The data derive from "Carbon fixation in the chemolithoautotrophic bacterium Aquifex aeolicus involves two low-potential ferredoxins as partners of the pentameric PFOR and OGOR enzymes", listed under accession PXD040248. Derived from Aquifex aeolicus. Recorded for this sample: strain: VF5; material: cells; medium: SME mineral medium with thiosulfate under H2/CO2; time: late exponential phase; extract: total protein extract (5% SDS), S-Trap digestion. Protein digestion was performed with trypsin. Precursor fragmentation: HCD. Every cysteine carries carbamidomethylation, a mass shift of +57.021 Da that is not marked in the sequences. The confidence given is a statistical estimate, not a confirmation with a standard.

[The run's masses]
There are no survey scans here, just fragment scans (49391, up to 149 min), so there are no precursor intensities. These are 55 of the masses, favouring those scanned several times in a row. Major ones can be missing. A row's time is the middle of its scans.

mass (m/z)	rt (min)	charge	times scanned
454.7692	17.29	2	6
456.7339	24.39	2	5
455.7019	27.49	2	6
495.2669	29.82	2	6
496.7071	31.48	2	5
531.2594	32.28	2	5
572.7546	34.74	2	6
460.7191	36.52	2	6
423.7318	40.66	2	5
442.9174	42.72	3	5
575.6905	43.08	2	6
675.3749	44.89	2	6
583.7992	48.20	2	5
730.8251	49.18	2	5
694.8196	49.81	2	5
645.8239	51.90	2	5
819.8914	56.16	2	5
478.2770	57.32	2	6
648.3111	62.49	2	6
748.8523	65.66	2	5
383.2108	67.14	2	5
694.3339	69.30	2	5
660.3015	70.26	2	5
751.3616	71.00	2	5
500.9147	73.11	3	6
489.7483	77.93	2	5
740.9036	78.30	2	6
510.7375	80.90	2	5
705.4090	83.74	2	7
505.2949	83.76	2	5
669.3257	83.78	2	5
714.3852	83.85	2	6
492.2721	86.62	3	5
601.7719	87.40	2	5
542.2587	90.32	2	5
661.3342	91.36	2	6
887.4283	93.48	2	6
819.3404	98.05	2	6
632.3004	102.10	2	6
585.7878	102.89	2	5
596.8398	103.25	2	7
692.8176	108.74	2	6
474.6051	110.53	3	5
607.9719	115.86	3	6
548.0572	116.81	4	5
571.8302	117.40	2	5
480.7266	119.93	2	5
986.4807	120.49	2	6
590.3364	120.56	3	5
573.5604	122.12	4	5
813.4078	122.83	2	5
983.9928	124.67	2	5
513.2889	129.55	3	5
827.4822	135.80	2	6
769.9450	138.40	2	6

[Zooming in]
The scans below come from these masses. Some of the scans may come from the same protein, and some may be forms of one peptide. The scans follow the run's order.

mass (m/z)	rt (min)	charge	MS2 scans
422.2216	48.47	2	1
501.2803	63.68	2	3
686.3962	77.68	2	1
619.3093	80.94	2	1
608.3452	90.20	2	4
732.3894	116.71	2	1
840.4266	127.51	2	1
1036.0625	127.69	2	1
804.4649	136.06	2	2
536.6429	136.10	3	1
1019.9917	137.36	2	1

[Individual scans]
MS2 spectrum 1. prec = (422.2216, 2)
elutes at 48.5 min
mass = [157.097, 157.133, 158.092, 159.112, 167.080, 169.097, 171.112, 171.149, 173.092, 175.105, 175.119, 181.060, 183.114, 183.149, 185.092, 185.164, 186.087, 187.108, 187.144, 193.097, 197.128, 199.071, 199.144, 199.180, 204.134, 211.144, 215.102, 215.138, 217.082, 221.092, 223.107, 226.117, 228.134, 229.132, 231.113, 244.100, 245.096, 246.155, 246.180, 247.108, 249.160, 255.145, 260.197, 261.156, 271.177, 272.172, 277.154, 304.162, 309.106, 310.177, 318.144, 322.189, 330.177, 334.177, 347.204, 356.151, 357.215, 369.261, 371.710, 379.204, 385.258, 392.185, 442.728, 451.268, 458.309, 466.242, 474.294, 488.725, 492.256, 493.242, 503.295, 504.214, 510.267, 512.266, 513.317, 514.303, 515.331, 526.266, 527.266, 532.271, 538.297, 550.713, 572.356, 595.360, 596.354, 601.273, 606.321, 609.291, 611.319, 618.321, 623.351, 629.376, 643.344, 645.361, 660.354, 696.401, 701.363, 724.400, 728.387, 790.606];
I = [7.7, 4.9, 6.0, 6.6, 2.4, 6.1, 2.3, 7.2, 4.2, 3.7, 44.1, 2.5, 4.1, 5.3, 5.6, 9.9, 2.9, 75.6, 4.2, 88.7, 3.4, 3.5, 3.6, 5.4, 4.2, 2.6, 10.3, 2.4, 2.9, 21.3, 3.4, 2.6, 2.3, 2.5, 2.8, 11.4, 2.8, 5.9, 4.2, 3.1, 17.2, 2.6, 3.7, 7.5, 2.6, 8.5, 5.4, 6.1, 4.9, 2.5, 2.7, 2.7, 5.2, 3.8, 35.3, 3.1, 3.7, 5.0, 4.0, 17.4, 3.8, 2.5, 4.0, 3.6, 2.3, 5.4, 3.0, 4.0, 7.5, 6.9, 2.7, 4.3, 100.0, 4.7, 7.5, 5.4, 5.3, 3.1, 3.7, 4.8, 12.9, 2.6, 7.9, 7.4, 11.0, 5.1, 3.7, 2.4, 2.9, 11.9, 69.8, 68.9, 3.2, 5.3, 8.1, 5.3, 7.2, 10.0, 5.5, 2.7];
Annotated peaks:
m/z 175.119: y1+
m/z 246.155: y2+
m/z 347.204: y3+
m/z 510.267: y4+
m/z 623.351: y5+
m/z 221.092: b2+
m/z 334.177: b3+
m/z 158.092: y1-NH3+
m/z 229.132: y2-NH3+
m/z 330.177: y3-NH3+
m/z 492.256: y4-H2O+
m/z 493.242: y4-NH3+
m/z 606.321: y5-NH3+
m/z 193.097: a2+
m/z 173.092: TA internal
m/z 249.160: YI-CO internal
m/z 277.154: YI internal
Best match: GYIYTAR (0.98)
Source protein: C-terminal fumarate hydratase, class I (fumX, O67590)

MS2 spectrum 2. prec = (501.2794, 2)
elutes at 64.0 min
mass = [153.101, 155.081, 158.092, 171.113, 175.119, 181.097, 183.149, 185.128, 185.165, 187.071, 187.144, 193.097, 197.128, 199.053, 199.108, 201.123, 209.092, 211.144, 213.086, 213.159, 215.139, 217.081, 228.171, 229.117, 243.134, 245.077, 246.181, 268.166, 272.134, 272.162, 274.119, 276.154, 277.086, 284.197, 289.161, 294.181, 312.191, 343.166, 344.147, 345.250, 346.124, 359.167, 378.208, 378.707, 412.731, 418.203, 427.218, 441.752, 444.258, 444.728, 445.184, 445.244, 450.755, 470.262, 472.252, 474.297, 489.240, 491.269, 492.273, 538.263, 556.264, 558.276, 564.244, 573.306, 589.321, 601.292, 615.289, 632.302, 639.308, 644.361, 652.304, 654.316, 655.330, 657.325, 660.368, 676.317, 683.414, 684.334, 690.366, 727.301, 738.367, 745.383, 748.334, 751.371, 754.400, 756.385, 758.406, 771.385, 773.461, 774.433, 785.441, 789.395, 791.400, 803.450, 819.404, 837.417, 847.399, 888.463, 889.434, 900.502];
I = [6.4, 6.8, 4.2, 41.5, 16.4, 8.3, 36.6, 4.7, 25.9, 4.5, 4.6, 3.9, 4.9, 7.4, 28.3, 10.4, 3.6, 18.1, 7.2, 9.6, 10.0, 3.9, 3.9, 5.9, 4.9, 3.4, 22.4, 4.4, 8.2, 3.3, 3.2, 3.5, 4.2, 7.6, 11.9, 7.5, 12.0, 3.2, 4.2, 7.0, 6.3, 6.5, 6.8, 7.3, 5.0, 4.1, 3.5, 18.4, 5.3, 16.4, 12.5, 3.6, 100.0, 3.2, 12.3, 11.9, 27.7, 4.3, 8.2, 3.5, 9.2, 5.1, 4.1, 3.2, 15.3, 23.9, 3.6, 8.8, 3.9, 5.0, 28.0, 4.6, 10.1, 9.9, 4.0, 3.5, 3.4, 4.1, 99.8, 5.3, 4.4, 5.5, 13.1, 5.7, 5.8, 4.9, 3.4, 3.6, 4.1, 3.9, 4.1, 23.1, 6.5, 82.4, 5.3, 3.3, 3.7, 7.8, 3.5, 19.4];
Annotated peaks:
m/z 246.181: y2+
m/z 345.250: y3+
m/z 474.297: y4+
m/z 589.321: y5+
m/z 690.366: y6+
m/z 803.450: y7+
m/z 900.502: y8+
m/z 450.755: y8++
m/z 199.108: b2+
m/z 312.191: b3+
m/z 228.171: y2-H2O+
m/z 785.441: y7-H2O+
m/z 441.752: y8-H2O++
m/z 181.097: b2-H2O+
m/z 294.181: b3-H2O+
m/z 738.367: b7-H2O+
m/z 171.113: a2+
m/z 284.197: a3+
m/z 492.273: p-H2O++
m/z 183.149: PL-CO internal
m/z 187.144: LT-CO internal
m/z 197.128: LT-H2O internal
m/z 201.123: EV-CO internal
m/z 211.144: PL internal
m/z 215.139: LT internal
m/z 217.081: TD internal
m/z 229.117: EV internal
m/z 245.077: DE internal
m/z 344.147: DEV internal
m/z 346.124: TDE internal
m/z 427.218: PLTD internal
m/z 556.264: PLTDE internal
m/z 655.330: PLTDEV internal
Best match: TPLTDEVVK (0.99)
Source protein: C-terminal fumarate hydratase, class I (fumX, O67590)

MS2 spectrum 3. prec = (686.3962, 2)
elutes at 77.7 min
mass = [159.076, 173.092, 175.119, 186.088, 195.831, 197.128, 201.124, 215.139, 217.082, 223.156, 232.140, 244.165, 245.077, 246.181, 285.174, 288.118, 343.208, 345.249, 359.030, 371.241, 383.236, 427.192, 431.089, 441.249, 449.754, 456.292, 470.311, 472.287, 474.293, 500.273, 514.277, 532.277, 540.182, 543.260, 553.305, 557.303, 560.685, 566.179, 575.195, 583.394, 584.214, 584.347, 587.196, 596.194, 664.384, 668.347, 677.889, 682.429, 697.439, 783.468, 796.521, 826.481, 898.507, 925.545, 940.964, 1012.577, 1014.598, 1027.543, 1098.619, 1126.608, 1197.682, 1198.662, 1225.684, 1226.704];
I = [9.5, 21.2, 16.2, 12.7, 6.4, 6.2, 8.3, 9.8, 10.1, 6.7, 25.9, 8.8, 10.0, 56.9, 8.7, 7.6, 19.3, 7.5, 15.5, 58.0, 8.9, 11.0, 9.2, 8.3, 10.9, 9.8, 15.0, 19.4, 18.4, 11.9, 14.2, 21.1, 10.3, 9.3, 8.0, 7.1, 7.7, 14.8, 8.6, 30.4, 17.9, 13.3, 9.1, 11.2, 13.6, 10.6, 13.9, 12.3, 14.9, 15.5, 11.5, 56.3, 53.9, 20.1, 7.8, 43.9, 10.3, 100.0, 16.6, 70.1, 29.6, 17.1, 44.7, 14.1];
Relative to scan 2, the neutral mass is about 370.23 Da heavier. The peaks in common include scan 2's y2+, y3+ and y4+. Moved by the same mass: that scan's b3+ to 682.429 (b6+ here).
Annotated peaks:
m/z 246.181: y2+
m/z 345.249: y3+
m/z 474.293: y4+
m/z 371.241: b3+
m/z 472.287: b4+
m/z 682.429: b6+
m/z 783.468: b7+
m/z 898.507: b8+
m/z 449.754: b8++
m/z 1027.543: b9+
m/z 514.277: b9++
m/z 1126.608: b10+
m/z 1225.684: b11+
m/z 1197.682: y11-H2O+
m/z 1198.662: y11-NH3+
m/z 383.236: b7-H2O++
m/z 441.249: b8-NH3++
m/z 1098.619: a10+
m/z 677.889: p-NH3++
m/z 197.128: IT-H2O internal
m/z 215.139: IT internal
m/z 217.082: TD internal
m/z 245.077: DE internal
Best match: RITTPLTDEVVK (0.99)
Source protein: C-terminal fumarate hydratase, class I (fumX, O67590)
Apparently also in the isolation window: ATGQSVNEIVPVR, charge 2, m/z 685.38; its peaks: b2+ 173.092, y1+ 175.119, y4+ 470.311, y5+ 583.394, y7+ 826.481, y8+ 925.545, y9+ 1012.577

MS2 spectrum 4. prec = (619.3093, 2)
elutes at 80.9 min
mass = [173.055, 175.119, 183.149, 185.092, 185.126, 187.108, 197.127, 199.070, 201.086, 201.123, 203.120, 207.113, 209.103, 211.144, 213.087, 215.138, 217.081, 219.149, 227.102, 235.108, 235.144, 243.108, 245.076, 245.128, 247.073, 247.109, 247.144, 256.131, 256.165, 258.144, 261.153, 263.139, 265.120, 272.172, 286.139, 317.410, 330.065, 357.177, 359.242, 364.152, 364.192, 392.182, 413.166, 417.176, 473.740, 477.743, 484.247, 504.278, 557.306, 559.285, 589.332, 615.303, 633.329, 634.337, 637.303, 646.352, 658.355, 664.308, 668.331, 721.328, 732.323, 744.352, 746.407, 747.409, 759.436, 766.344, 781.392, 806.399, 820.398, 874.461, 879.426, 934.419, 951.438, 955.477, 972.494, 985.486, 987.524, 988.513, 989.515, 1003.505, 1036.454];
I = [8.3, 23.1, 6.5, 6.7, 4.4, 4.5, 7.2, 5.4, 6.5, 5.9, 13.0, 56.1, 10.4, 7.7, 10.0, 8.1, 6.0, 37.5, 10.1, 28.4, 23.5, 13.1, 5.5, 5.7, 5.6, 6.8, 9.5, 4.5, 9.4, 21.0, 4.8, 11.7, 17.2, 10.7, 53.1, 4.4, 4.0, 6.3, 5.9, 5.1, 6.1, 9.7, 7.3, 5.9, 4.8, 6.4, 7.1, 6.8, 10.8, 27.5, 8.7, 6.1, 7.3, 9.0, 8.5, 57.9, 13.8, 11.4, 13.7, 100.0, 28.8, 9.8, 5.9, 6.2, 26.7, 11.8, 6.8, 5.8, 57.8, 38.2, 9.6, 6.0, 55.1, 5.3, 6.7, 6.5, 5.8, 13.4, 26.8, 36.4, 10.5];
Annotated peaks:
m/z 175.119: y1+
m/z 359.242: y3+
m/z 589.332: y5+
m/z 646.352: y6+
m/z 759.436: y7+
m/z 874.461: y8+
m/z 1003.505: y9+
m/z 235.108: b2+
m/z 364.152: b3+
m/z 985.486: y9-H2O+
m/z 732.323: b7-H2O+
m/z 207.113: a2+
m/z 286.139: DLG internal
Best match: AYEDLGTEAIR (0.99)
Source protein: C-terminal fumarate hydratase, class I (fumX, O67590)

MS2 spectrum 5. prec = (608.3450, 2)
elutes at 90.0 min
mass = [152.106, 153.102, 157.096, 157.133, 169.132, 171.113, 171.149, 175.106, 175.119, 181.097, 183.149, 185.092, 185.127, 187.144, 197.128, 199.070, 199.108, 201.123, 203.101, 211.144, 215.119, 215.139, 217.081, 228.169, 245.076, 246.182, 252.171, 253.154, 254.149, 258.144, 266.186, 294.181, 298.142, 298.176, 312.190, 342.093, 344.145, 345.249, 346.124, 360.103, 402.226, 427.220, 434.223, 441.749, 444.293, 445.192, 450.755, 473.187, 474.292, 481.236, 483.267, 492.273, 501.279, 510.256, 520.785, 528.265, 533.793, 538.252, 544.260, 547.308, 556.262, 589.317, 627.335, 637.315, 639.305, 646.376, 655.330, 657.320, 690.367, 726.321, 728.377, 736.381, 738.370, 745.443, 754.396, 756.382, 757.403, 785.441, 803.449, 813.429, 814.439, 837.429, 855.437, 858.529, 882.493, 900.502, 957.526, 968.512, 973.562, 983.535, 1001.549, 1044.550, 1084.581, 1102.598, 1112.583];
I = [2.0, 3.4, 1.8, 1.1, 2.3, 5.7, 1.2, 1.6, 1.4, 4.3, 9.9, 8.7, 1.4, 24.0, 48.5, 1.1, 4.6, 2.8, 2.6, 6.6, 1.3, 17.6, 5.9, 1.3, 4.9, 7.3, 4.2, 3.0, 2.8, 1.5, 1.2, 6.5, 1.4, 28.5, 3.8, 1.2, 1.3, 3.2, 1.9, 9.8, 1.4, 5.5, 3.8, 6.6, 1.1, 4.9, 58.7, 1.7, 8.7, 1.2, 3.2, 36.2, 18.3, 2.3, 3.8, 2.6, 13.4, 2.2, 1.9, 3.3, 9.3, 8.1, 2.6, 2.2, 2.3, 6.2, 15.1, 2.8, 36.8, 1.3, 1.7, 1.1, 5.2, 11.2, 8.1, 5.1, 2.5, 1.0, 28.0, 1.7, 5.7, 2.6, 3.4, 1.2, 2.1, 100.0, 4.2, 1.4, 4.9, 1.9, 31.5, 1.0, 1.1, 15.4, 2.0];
Against scan 3, the neutral mass is about 156.10 Da lighter. Recurring here: scan 3's y2+, y3+ and y4+. Shifted by that mass: scan 3's b3+ to 215.139 (b2+ here).
Annotated peaks:
m/z 246.182: y2+
m/z 345.249: y3+
m/z 474.292: y4+
m/z 589.317: y5+
m/z 690.367: y6+
m/z 803.449: y7+
m/z 402.226: y7++
m/z 900.502: y8+
m/z 450.755: y8++
m/z 1001.549: y9+
m/z 501.279: y9++
m/z 1102.598: y10+
m/z 215.139: b2+
m/z 228.169: y2-H2O+
m/z 785.441: y7-H2O+
m/z 882.493: y8-H2O+
m/z 441.749: y8-H2O++
m/z 983.535: y9-H2O+
m/z 492.273: y9-H2O++
m/z 1084.581: y10-H2O+
m/z 197.128: b2-H2O+
m/z 298.176: b3-H2O+
m/z 187.144: a2+
m/z 171.113: TP-CO internal
m/z 175.106: TT-CO internal
m/z 181.097: TP-H2O internal
m/z 183.149: PL-CO internal
m/z 185.092: TT-H2O internal
m/z 199.070: TD-H2O internal
m/z 199.108: TP internal
m/z 203.101: TT internal
m/z 211.144: PL internal
m/z 217.081: TD internal
m/z 245.076: DE internal
m/z 294.181: TPL-H2O internal
m/z 312.190: TPL internal
m/z 344.145: DEV internal
m/z 346.124: TDE internal
m/z 427.220: PLTD internal
m/z 445.192: TDEV internal
m/z 556.262: PLTDE internal
m/z 655.330: PLTDEV internal
Best match: ITTPLTDEVVK (0.99)
Source protein: C-terminal fumarate hydratase, class I (fumX, O67590)

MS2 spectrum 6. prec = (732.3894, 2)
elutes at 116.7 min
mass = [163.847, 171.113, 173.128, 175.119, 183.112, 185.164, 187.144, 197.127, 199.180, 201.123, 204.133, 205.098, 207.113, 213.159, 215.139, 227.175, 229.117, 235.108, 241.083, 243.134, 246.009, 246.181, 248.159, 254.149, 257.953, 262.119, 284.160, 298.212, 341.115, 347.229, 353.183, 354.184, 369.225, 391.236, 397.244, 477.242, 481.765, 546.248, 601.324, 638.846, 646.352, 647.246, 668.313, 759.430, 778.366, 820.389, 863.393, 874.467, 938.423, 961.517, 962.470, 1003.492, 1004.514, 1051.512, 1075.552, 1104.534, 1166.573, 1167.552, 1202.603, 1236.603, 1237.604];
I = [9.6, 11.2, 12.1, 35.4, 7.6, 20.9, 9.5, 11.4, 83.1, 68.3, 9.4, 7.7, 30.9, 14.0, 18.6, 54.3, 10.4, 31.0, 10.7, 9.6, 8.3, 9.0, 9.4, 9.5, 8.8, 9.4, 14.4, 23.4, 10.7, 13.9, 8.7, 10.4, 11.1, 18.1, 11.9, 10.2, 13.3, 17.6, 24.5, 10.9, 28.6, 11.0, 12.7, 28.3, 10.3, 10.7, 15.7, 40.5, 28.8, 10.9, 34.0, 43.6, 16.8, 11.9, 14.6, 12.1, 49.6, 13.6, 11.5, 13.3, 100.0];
Compared with scan 4, this peptide measures about 226.16 Da heavier. Recurring here: that scan's y1+, y6+, y7+ and y8+.
Annotated peaks:
m/z 175.119: y1+
m/z 646.352: y6+
m/z 759.430: y7+
m/z 874.467: y8+
m/z 1166.573: y10+
m/z 1237.604: y11+
m/z 227.175: b2+
m/z 298.212: b3+
m/z 199.180: a2+
Best match: LIAYEDLGTEAIR (0.99)
Source protein: C-terminal fumarate hydratase, class I (fumX, O67590)

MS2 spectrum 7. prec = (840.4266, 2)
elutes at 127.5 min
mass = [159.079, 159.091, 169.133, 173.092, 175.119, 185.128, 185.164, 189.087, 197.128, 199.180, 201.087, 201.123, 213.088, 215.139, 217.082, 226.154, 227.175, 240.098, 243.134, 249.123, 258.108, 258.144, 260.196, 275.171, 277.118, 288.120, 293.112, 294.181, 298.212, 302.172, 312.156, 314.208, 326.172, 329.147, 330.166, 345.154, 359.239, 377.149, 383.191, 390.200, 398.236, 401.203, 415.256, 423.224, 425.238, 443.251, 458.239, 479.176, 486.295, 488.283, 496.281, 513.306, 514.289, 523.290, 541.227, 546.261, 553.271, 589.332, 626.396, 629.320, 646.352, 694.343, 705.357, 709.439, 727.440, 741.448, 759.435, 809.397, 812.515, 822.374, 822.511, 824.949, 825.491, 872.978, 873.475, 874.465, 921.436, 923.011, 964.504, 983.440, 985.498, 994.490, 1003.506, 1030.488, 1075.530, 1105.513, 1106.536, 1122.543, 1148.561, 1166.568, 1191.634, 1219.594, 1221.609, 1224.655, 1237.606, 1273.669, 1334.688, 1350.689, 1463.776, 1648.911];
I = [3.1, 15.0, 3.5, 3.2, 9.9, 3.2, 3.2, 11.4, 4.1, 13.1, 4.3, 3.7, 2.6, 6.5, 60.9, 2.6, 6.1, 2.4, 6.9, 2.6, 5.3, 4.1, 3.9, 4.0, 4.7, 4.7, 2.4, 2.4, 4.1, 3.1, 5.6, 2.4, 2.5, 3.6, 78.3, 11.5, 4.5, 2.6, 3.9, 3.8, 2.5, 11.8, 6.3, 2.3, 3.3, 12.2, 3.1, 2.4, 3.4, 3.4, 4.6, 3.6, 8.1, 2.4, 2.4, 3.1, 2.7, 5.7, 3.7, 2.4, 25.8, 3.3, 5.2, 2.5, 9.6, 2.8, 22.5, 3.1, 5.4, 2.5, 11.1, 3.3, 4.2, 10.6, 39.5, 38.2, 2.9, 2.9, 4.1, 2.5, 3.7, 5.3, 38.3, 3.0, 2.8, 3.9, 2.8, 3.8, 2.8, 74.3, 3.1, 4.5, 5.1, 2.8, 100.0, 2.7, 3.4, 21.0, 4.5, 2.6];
Relative to scan 6, the neutral mass is about 216.07 Da heavier. The peaks in common include scan 6's y1+, y6+, y7+, y8+, y10+ and y11+. Shifted by that mass: that scan's b2+ to 443.251 (b4+ here), b3+ to 514.289 (b5+ here).
Annotated peaks:
m/z 175.119: y1+
m/z 359.239: y3+
m/z 488.283: y4+
m/z 589.332: y5+
m/z 646.352: y6+
m/z 759.435: y7+
m/z 874.465: y8+
m/z 1003.506: y9+
m/z 1166.568: y10+
m/z 1237.606: y11+
m/z 1350.689: y12+
m/z 1463.776: y13+
m/z 217.082: b2+
m/z 330.166: b3+
m/z 443.251: b4+
m/z 514.289: b5+
m/z 629.320: y6-NH3+
m/z 985.498: y9-H2O+
m/z 1148.561: y10-H2O+
m/z 1219.594: y11-H2O+
m/z 312.156: b3-H2O+
m/z 425.238: b4-H2O+
m/z 496.281: b5-H2O+
m/z 189.087: a2+
m/z 302.172: a3+
m/z 415.256: a4+
m/z 486.295: a5+
m/z 173.092: EA-CO internal
m/z 185.128: IA internal
m/z 199.180: LI-CO internal
m/z 201.087: EA internal
m/z 215.139: EL-CO internal
m/z 227.175: LI internal
m/z 243.134: EL internal
m/z 288.120: GTE internal
m/z 293.112: YE internal
m/z 298.212: LIA internal
m/z 401.203: LGTE internal
m/z 479.176: AYED internal
Best match: SELIAYEDLGTEAIR (0.99)
Source protein: C-terminal fumarate hydratase, class I (fumX, O67590)

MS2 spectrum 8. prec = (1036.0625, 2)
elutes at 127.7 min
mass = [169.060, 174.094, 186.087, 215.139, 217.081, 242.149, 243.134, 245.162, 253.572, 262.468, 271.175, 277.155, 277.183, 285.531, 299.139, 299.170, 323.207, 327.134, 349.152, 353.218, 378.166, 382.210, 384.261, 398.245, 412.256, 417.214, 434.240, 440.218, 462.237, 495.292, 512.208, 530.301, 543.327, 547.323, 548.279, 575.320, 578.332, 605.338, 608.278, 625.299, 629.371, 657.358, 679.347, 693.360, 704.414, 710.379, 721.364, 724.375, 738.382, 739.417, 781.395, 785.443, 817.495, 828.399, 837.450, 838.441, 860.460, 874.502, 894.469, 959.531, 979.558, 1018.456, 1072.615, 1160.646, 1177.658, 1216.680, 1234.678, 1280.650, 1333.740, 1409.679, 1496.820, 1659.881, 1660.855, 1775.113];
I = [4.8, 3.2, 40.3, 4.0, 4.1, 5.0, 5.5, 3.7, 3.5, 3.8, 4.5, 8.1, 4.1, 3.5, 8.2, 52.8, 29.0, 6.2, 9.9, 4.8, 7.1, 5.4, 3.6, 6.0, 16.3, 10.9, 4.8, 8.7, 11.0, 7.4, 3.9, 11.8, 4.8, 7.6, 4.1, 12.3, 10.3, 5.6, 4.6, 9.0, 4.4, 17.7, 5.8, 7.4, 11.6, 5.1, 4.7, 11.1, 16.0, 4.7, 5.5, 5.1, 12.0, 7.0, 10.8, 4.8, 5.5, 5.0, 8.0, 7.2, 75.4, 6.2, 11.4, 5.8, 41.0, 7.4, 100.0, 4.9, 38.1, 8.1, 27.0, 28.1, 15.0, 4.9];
Annotated peaks:
m/z 657.358: y7+
m/z 785.443: y8+
m/z 979.558: y10+
m/z 1177.658: y12+
m/z 1234.678: y13+
m/z 1333.740: y14+
m/z 1496.820: y15+
m/z 1659.881: y16+
m/z 186.087: b2+
m/z 299.170: b3+
m/z 412.256: b4+
m/z 575.320: b5+
m/z 738.382: b6+
m/z 837.450: b7+
m/z 894.469: b8+
m/z 1216.680: y13-H2O+
m/z 169.060: b2-NH3+
m/z 721.364: b6-NH3+
m/z 271.175: a3+
m/z 384.261: a4+
m/z 547.323: a5+
m/z 242.149: QI internal
m/z 277.155: IY internal
m/z 299.139: YY-CO internal
m/z 323.207: PPK internal
m/z 327.134: YY internal
m/z 382.210: PGQV internal
m/z 417.214: YVGP internal
m/z 440.218: IYY internal
m/z 495.292: PGQVI internal
m/z 605.338: PPKPGQ internal
Best match: GQIIYYVGPTPPKPGQVIGS (0.99)
Source protein: C-terminal fumarate hydratase, class I (fumX, O67590)

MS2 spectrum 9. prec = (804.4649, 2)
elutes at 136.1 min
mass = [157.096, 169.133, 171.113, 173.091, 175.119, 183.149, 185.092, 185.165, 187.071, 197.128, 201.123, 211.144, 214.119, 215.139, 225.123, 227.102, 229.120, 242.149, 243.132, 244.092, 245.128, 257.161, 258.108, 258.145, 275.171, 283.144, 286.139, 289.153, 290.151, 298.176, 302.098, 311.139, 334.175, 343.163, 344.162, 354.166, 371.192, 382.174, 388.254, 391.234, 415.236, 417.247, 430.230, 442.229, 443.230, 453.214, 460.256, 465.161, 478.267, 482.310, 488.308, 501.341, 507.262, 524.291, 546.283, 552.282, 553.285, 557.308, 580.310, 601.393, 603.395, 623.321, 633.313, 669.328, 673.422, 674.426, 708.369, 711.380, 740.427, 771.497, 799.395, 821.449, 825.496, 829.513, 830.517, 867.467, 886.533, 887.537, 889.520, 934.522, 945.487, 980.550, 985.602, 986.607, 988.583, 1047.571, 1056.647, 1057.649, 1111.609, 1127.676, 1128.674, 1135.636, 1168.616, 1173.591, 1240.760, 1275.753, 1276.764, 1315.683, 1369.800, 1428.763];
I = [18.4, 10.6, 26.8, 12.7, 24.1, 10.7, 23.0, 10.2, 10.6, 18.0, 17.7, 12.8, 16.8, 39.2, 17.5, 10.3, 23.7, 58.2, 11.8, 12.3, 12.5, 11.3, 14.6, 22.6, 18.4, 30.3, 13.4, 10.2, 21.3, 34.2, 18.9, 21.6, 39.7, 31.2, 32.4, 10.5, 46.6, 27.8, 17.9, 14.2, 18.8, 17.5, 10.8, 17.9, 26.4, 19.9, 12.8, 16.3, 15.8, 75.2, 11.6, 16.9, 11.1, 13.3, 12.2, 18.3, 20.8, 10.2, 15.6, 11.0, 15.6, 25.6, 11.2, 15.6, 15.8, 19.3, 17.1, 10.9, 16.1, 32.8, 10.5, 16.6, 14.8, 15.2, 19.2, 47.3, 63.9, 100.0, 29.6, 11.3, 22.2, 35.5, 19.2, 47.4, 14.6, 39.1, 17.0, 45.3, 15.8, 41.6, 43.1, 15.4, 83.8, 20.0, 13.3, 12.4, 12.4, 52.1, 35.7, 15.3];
Annotated peaks:
m/z 275.171: y2+
m/z 388.254: y3+
m/z 501.341: y4+
m/z 673.422: y6+
m/z 829.513: y8+
m/z 886.533: y9+
m/z 985.602: y10+
m/z 1056.647: y11+
m/z 1127.676: y12+
m/z 171.113: b2+
m/z 334.175: b3+
m/z 552.282: b5+
m/z 623.321: b6+
m/z 257.161: y2-H2O+
m/z 258.145: y2-NH3+
m/z 1128.674: y12+ M+1
Best match: AVYFAAVGGVATLLQK (0.99)
Source protein: C-terminal fumarate hydratase, class I (fumX, O67590)

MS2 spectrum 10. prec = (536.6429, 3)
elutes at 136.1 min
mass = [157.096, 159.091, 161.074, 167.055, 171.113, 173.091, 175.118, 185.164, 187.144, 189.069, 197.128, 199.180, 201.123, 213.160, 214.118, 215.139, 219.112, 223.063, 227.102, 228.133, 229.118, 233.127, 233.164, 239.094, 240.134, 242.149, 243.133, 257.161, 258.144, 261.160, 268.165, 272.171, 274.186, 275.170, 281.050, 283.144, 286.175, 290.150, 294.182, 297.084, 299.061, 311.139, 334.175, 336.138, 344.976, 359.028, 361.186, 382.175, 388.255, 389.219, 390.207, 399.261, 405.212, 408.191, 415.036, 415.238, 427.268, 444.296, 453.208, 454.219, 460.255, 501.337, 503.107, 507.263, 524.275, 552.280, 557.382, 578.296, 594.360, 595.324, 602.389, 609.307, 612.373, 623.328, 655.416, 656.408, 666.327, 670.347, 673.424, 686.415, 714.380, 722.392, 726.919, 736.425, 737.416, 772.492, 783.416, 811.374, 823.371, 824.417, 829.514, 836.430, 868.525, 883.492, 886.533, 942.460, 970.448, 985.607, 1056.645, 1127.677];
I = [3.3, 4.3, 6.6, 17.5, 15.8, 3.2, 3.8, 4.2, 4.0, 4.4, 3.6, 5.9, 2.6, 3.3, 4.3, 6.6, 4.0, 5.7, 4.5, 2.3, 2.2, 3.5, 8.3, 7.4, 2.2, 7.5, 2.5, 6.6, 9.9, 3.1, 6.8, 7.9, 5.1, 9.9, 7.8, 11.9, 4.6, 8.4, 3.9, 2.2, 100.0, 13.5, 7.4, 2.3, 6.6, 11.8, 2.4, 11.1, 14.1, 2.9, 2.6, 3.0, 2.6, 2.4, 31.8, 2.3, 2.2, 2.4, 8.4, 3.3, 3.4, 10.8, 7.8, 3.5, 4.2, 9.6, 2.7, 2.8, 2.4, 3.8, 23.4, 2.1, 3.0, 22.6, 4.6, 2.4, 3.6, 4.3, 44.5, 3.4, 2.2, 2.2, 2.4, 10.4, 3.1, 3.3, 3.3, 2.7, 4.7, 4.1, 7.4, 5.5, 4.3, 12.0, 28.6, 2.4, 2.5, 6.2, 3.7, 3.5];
Same neutral mass as scan 9, at another charge and at about the same time. The peaks in common include that scan's y3+, y4+, y6+, y8+, y9+, y10+, y11+ and y12+.
Annotated peaks:
m/z 275.170: y2+
m/z 388.255: y3+
m/z 501.337: y4+
m/z 602.389: y5+
m/z 673.424: y6+
m/z 772.492: y7+
m/z 829.514: y8+
m/z 886.533: y9+
m/z 985.607: y10+
m/z 1056.645: y11+
m/z 1127.677: y12+
m/z 171.113: b2+
m/z 334.175: b3+
m/z 552.280: b5+
m/z 623.328: b6+
m/z 722.392: b7+
m/z 836.430: b9+
m/z 257.161: y2-H2O+
m/z 258.144: y2-NH3+
m/z 655.416: y6-H2O+
m/z 656.408: y6-NH3+
m/z 868.525: y9-H2O+
m/z 595.324: a6+
m/z 214.118: VGG internal
m/z 228.133: AVG internal
m/z 242.149: AAV internal
m/z 268.165: ATL-H2O internal
m/z 286.175: ATL internal
m/z 290.150: FAA internal
m/z 382.175: YFA internal
m/z 389.219: FAAV internal
m/z 399.261: ATLL internal
Best match: AVYFAAVGGVATLLQK (0.99)
Source protein: C-terminal fumarate hydratase, class I (fumX, O67590)

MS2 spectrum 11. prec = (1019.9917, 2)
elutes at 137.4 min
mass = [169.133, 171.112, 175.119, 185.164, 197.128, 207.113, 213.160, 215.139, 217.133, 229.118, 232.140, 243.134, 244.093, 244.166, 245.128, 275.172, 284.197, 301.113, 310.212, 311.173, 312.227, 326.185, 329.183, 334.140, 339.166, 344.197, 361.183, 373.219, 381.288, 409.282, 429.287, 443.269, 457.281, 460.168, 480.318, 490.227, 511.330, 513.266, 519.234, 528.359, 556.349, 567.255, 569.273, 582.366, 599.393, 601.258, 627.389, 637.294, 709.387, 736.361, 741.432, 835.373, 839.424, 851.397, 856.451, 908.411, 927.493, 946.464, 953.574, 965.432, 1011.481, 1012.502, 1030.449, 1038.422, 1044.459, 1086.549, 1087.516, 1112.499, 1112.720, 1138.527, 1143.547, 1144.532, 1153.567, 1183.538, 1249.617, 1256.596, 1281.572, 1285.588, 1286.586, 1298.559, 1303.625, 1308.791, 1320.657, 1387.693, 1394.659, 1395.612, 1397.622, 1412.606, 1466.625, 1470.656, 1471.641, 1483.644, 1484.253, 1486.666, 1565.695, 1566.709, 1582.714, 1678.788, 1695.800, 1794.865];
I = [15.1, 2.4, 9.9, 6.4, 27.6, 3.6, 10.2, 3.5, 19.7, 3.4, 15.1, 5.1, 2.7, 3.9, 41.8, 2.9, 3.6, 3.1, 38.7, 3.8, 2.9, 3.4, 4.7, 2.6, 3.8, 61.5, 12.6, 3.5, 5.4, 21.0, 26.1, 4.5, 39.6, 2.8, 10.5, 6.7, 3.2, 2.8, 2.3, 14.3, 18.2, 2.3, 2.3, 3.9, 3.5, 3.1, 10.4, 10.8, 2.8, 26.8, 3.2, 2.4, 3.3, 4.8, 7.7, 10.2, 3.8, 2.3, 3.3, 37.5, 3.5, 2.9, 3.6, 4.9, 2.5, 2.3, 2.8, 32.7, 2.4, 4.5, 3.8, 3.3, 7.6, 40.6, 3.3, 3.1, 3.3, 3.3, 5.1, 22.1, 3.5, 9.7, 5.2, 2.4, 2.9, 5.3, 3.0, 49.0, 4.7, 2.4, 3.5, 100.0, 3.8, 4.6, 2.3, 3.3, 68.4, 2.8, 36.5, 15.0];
Annotated peaks:
m/z 175.119: y1+
m/z 232.140: y2+
m/z 361.183: y3+
m/z 490.227: y4+
m/z 637.294: y5+
m/z 736.361: y6+
m/z 908.411: y8+
m/z 965.432: y9+
m/z 1112.499: y10+
m/z 1183.538: y11+
m/z 1298.559: y12+
m/z 1412.606: y13+
m/z 1483.644: y14+
m/z 1582.714: y15+
m/z 1695.800: y16+
m/z 1794.865: y17+
m/z 946.464: y18++
m/z 245.128: b2+
m/z 344.197: b3+
m/z 457.281: b4+
m/z 556.349: b5+
m/z 627.389: b6+
m/z 741.432: b7+
m/z 856.451: b8+
m/z 927.493: b9+
m/z 1303.625: b13+
m/z 1466.625: y14-NH3+
m/z 1565.695: y15-NH3+
m/z 326.185: b3-H2O+
m/z 839.424: b8-NH3+
m/z 217.133: a2+
m/z 429.287: a4+
m/z 599.393: a6+
m/z 1011.481: p-NH3++
m/z 169.133: PV-CO internal
m/z 171.112: VA internal
m/z 185.164: VI-CO internal
m/z 197.128: PV internal
m/z 213.160: VI internal
m/z 284.197: IVA internal
m/z 301.113: AND internal
m/z 310.212: PVI internal
m/z 312.227: VIV internal
m/z 334.140: DAF internal
m/z 409.282: PVIV internal
m/z 480.318: PVIVA internal
m/z 1566.709: y15-NH3+ M+1
Best match: FPVIVANDAFGGDVFEEGR (0.90)
Source protein: C-terminal fumarate hydratase, class I (fumX, O67590)

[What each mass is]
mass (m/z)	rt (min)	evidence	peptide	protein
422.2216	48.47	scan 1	GYIYTAR	fumX
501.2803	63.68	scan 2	TPLTDEVVK	fumX
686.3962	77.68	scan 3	RITTPLTDEVVK	fumX
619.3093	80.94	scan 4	AYEDLGTEAIR	fumX
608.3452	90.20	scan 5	ITTPLTDEVVK	fumX
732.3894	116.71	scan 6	LIAYEDLGTEAIR	fumX
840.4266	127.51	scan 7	SELIAYEDLGTEAIR	fumX
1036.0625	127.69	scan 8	GQIIYYVGPTPPKPGQVIGS	fumX
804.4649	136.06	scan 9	AVYFAAVGGVATLLQK	fumX
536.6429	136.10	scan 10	AVYFAAVGGVATLLQK	fumX
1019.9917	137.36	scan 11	FPVIVANDAFGGDVFEEGR	fumX

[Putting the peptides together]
- Scans 1, 2, 3, 4, 5, 6, 7, 8, 9, 10 and 11: 10 peptides of C-terminal fumarate hydratase, class I (fumX, O67590). These scans cover residues 4-15, 27-33, 56-75, 118-133, 138-152 and 159-177 of its 185 residues.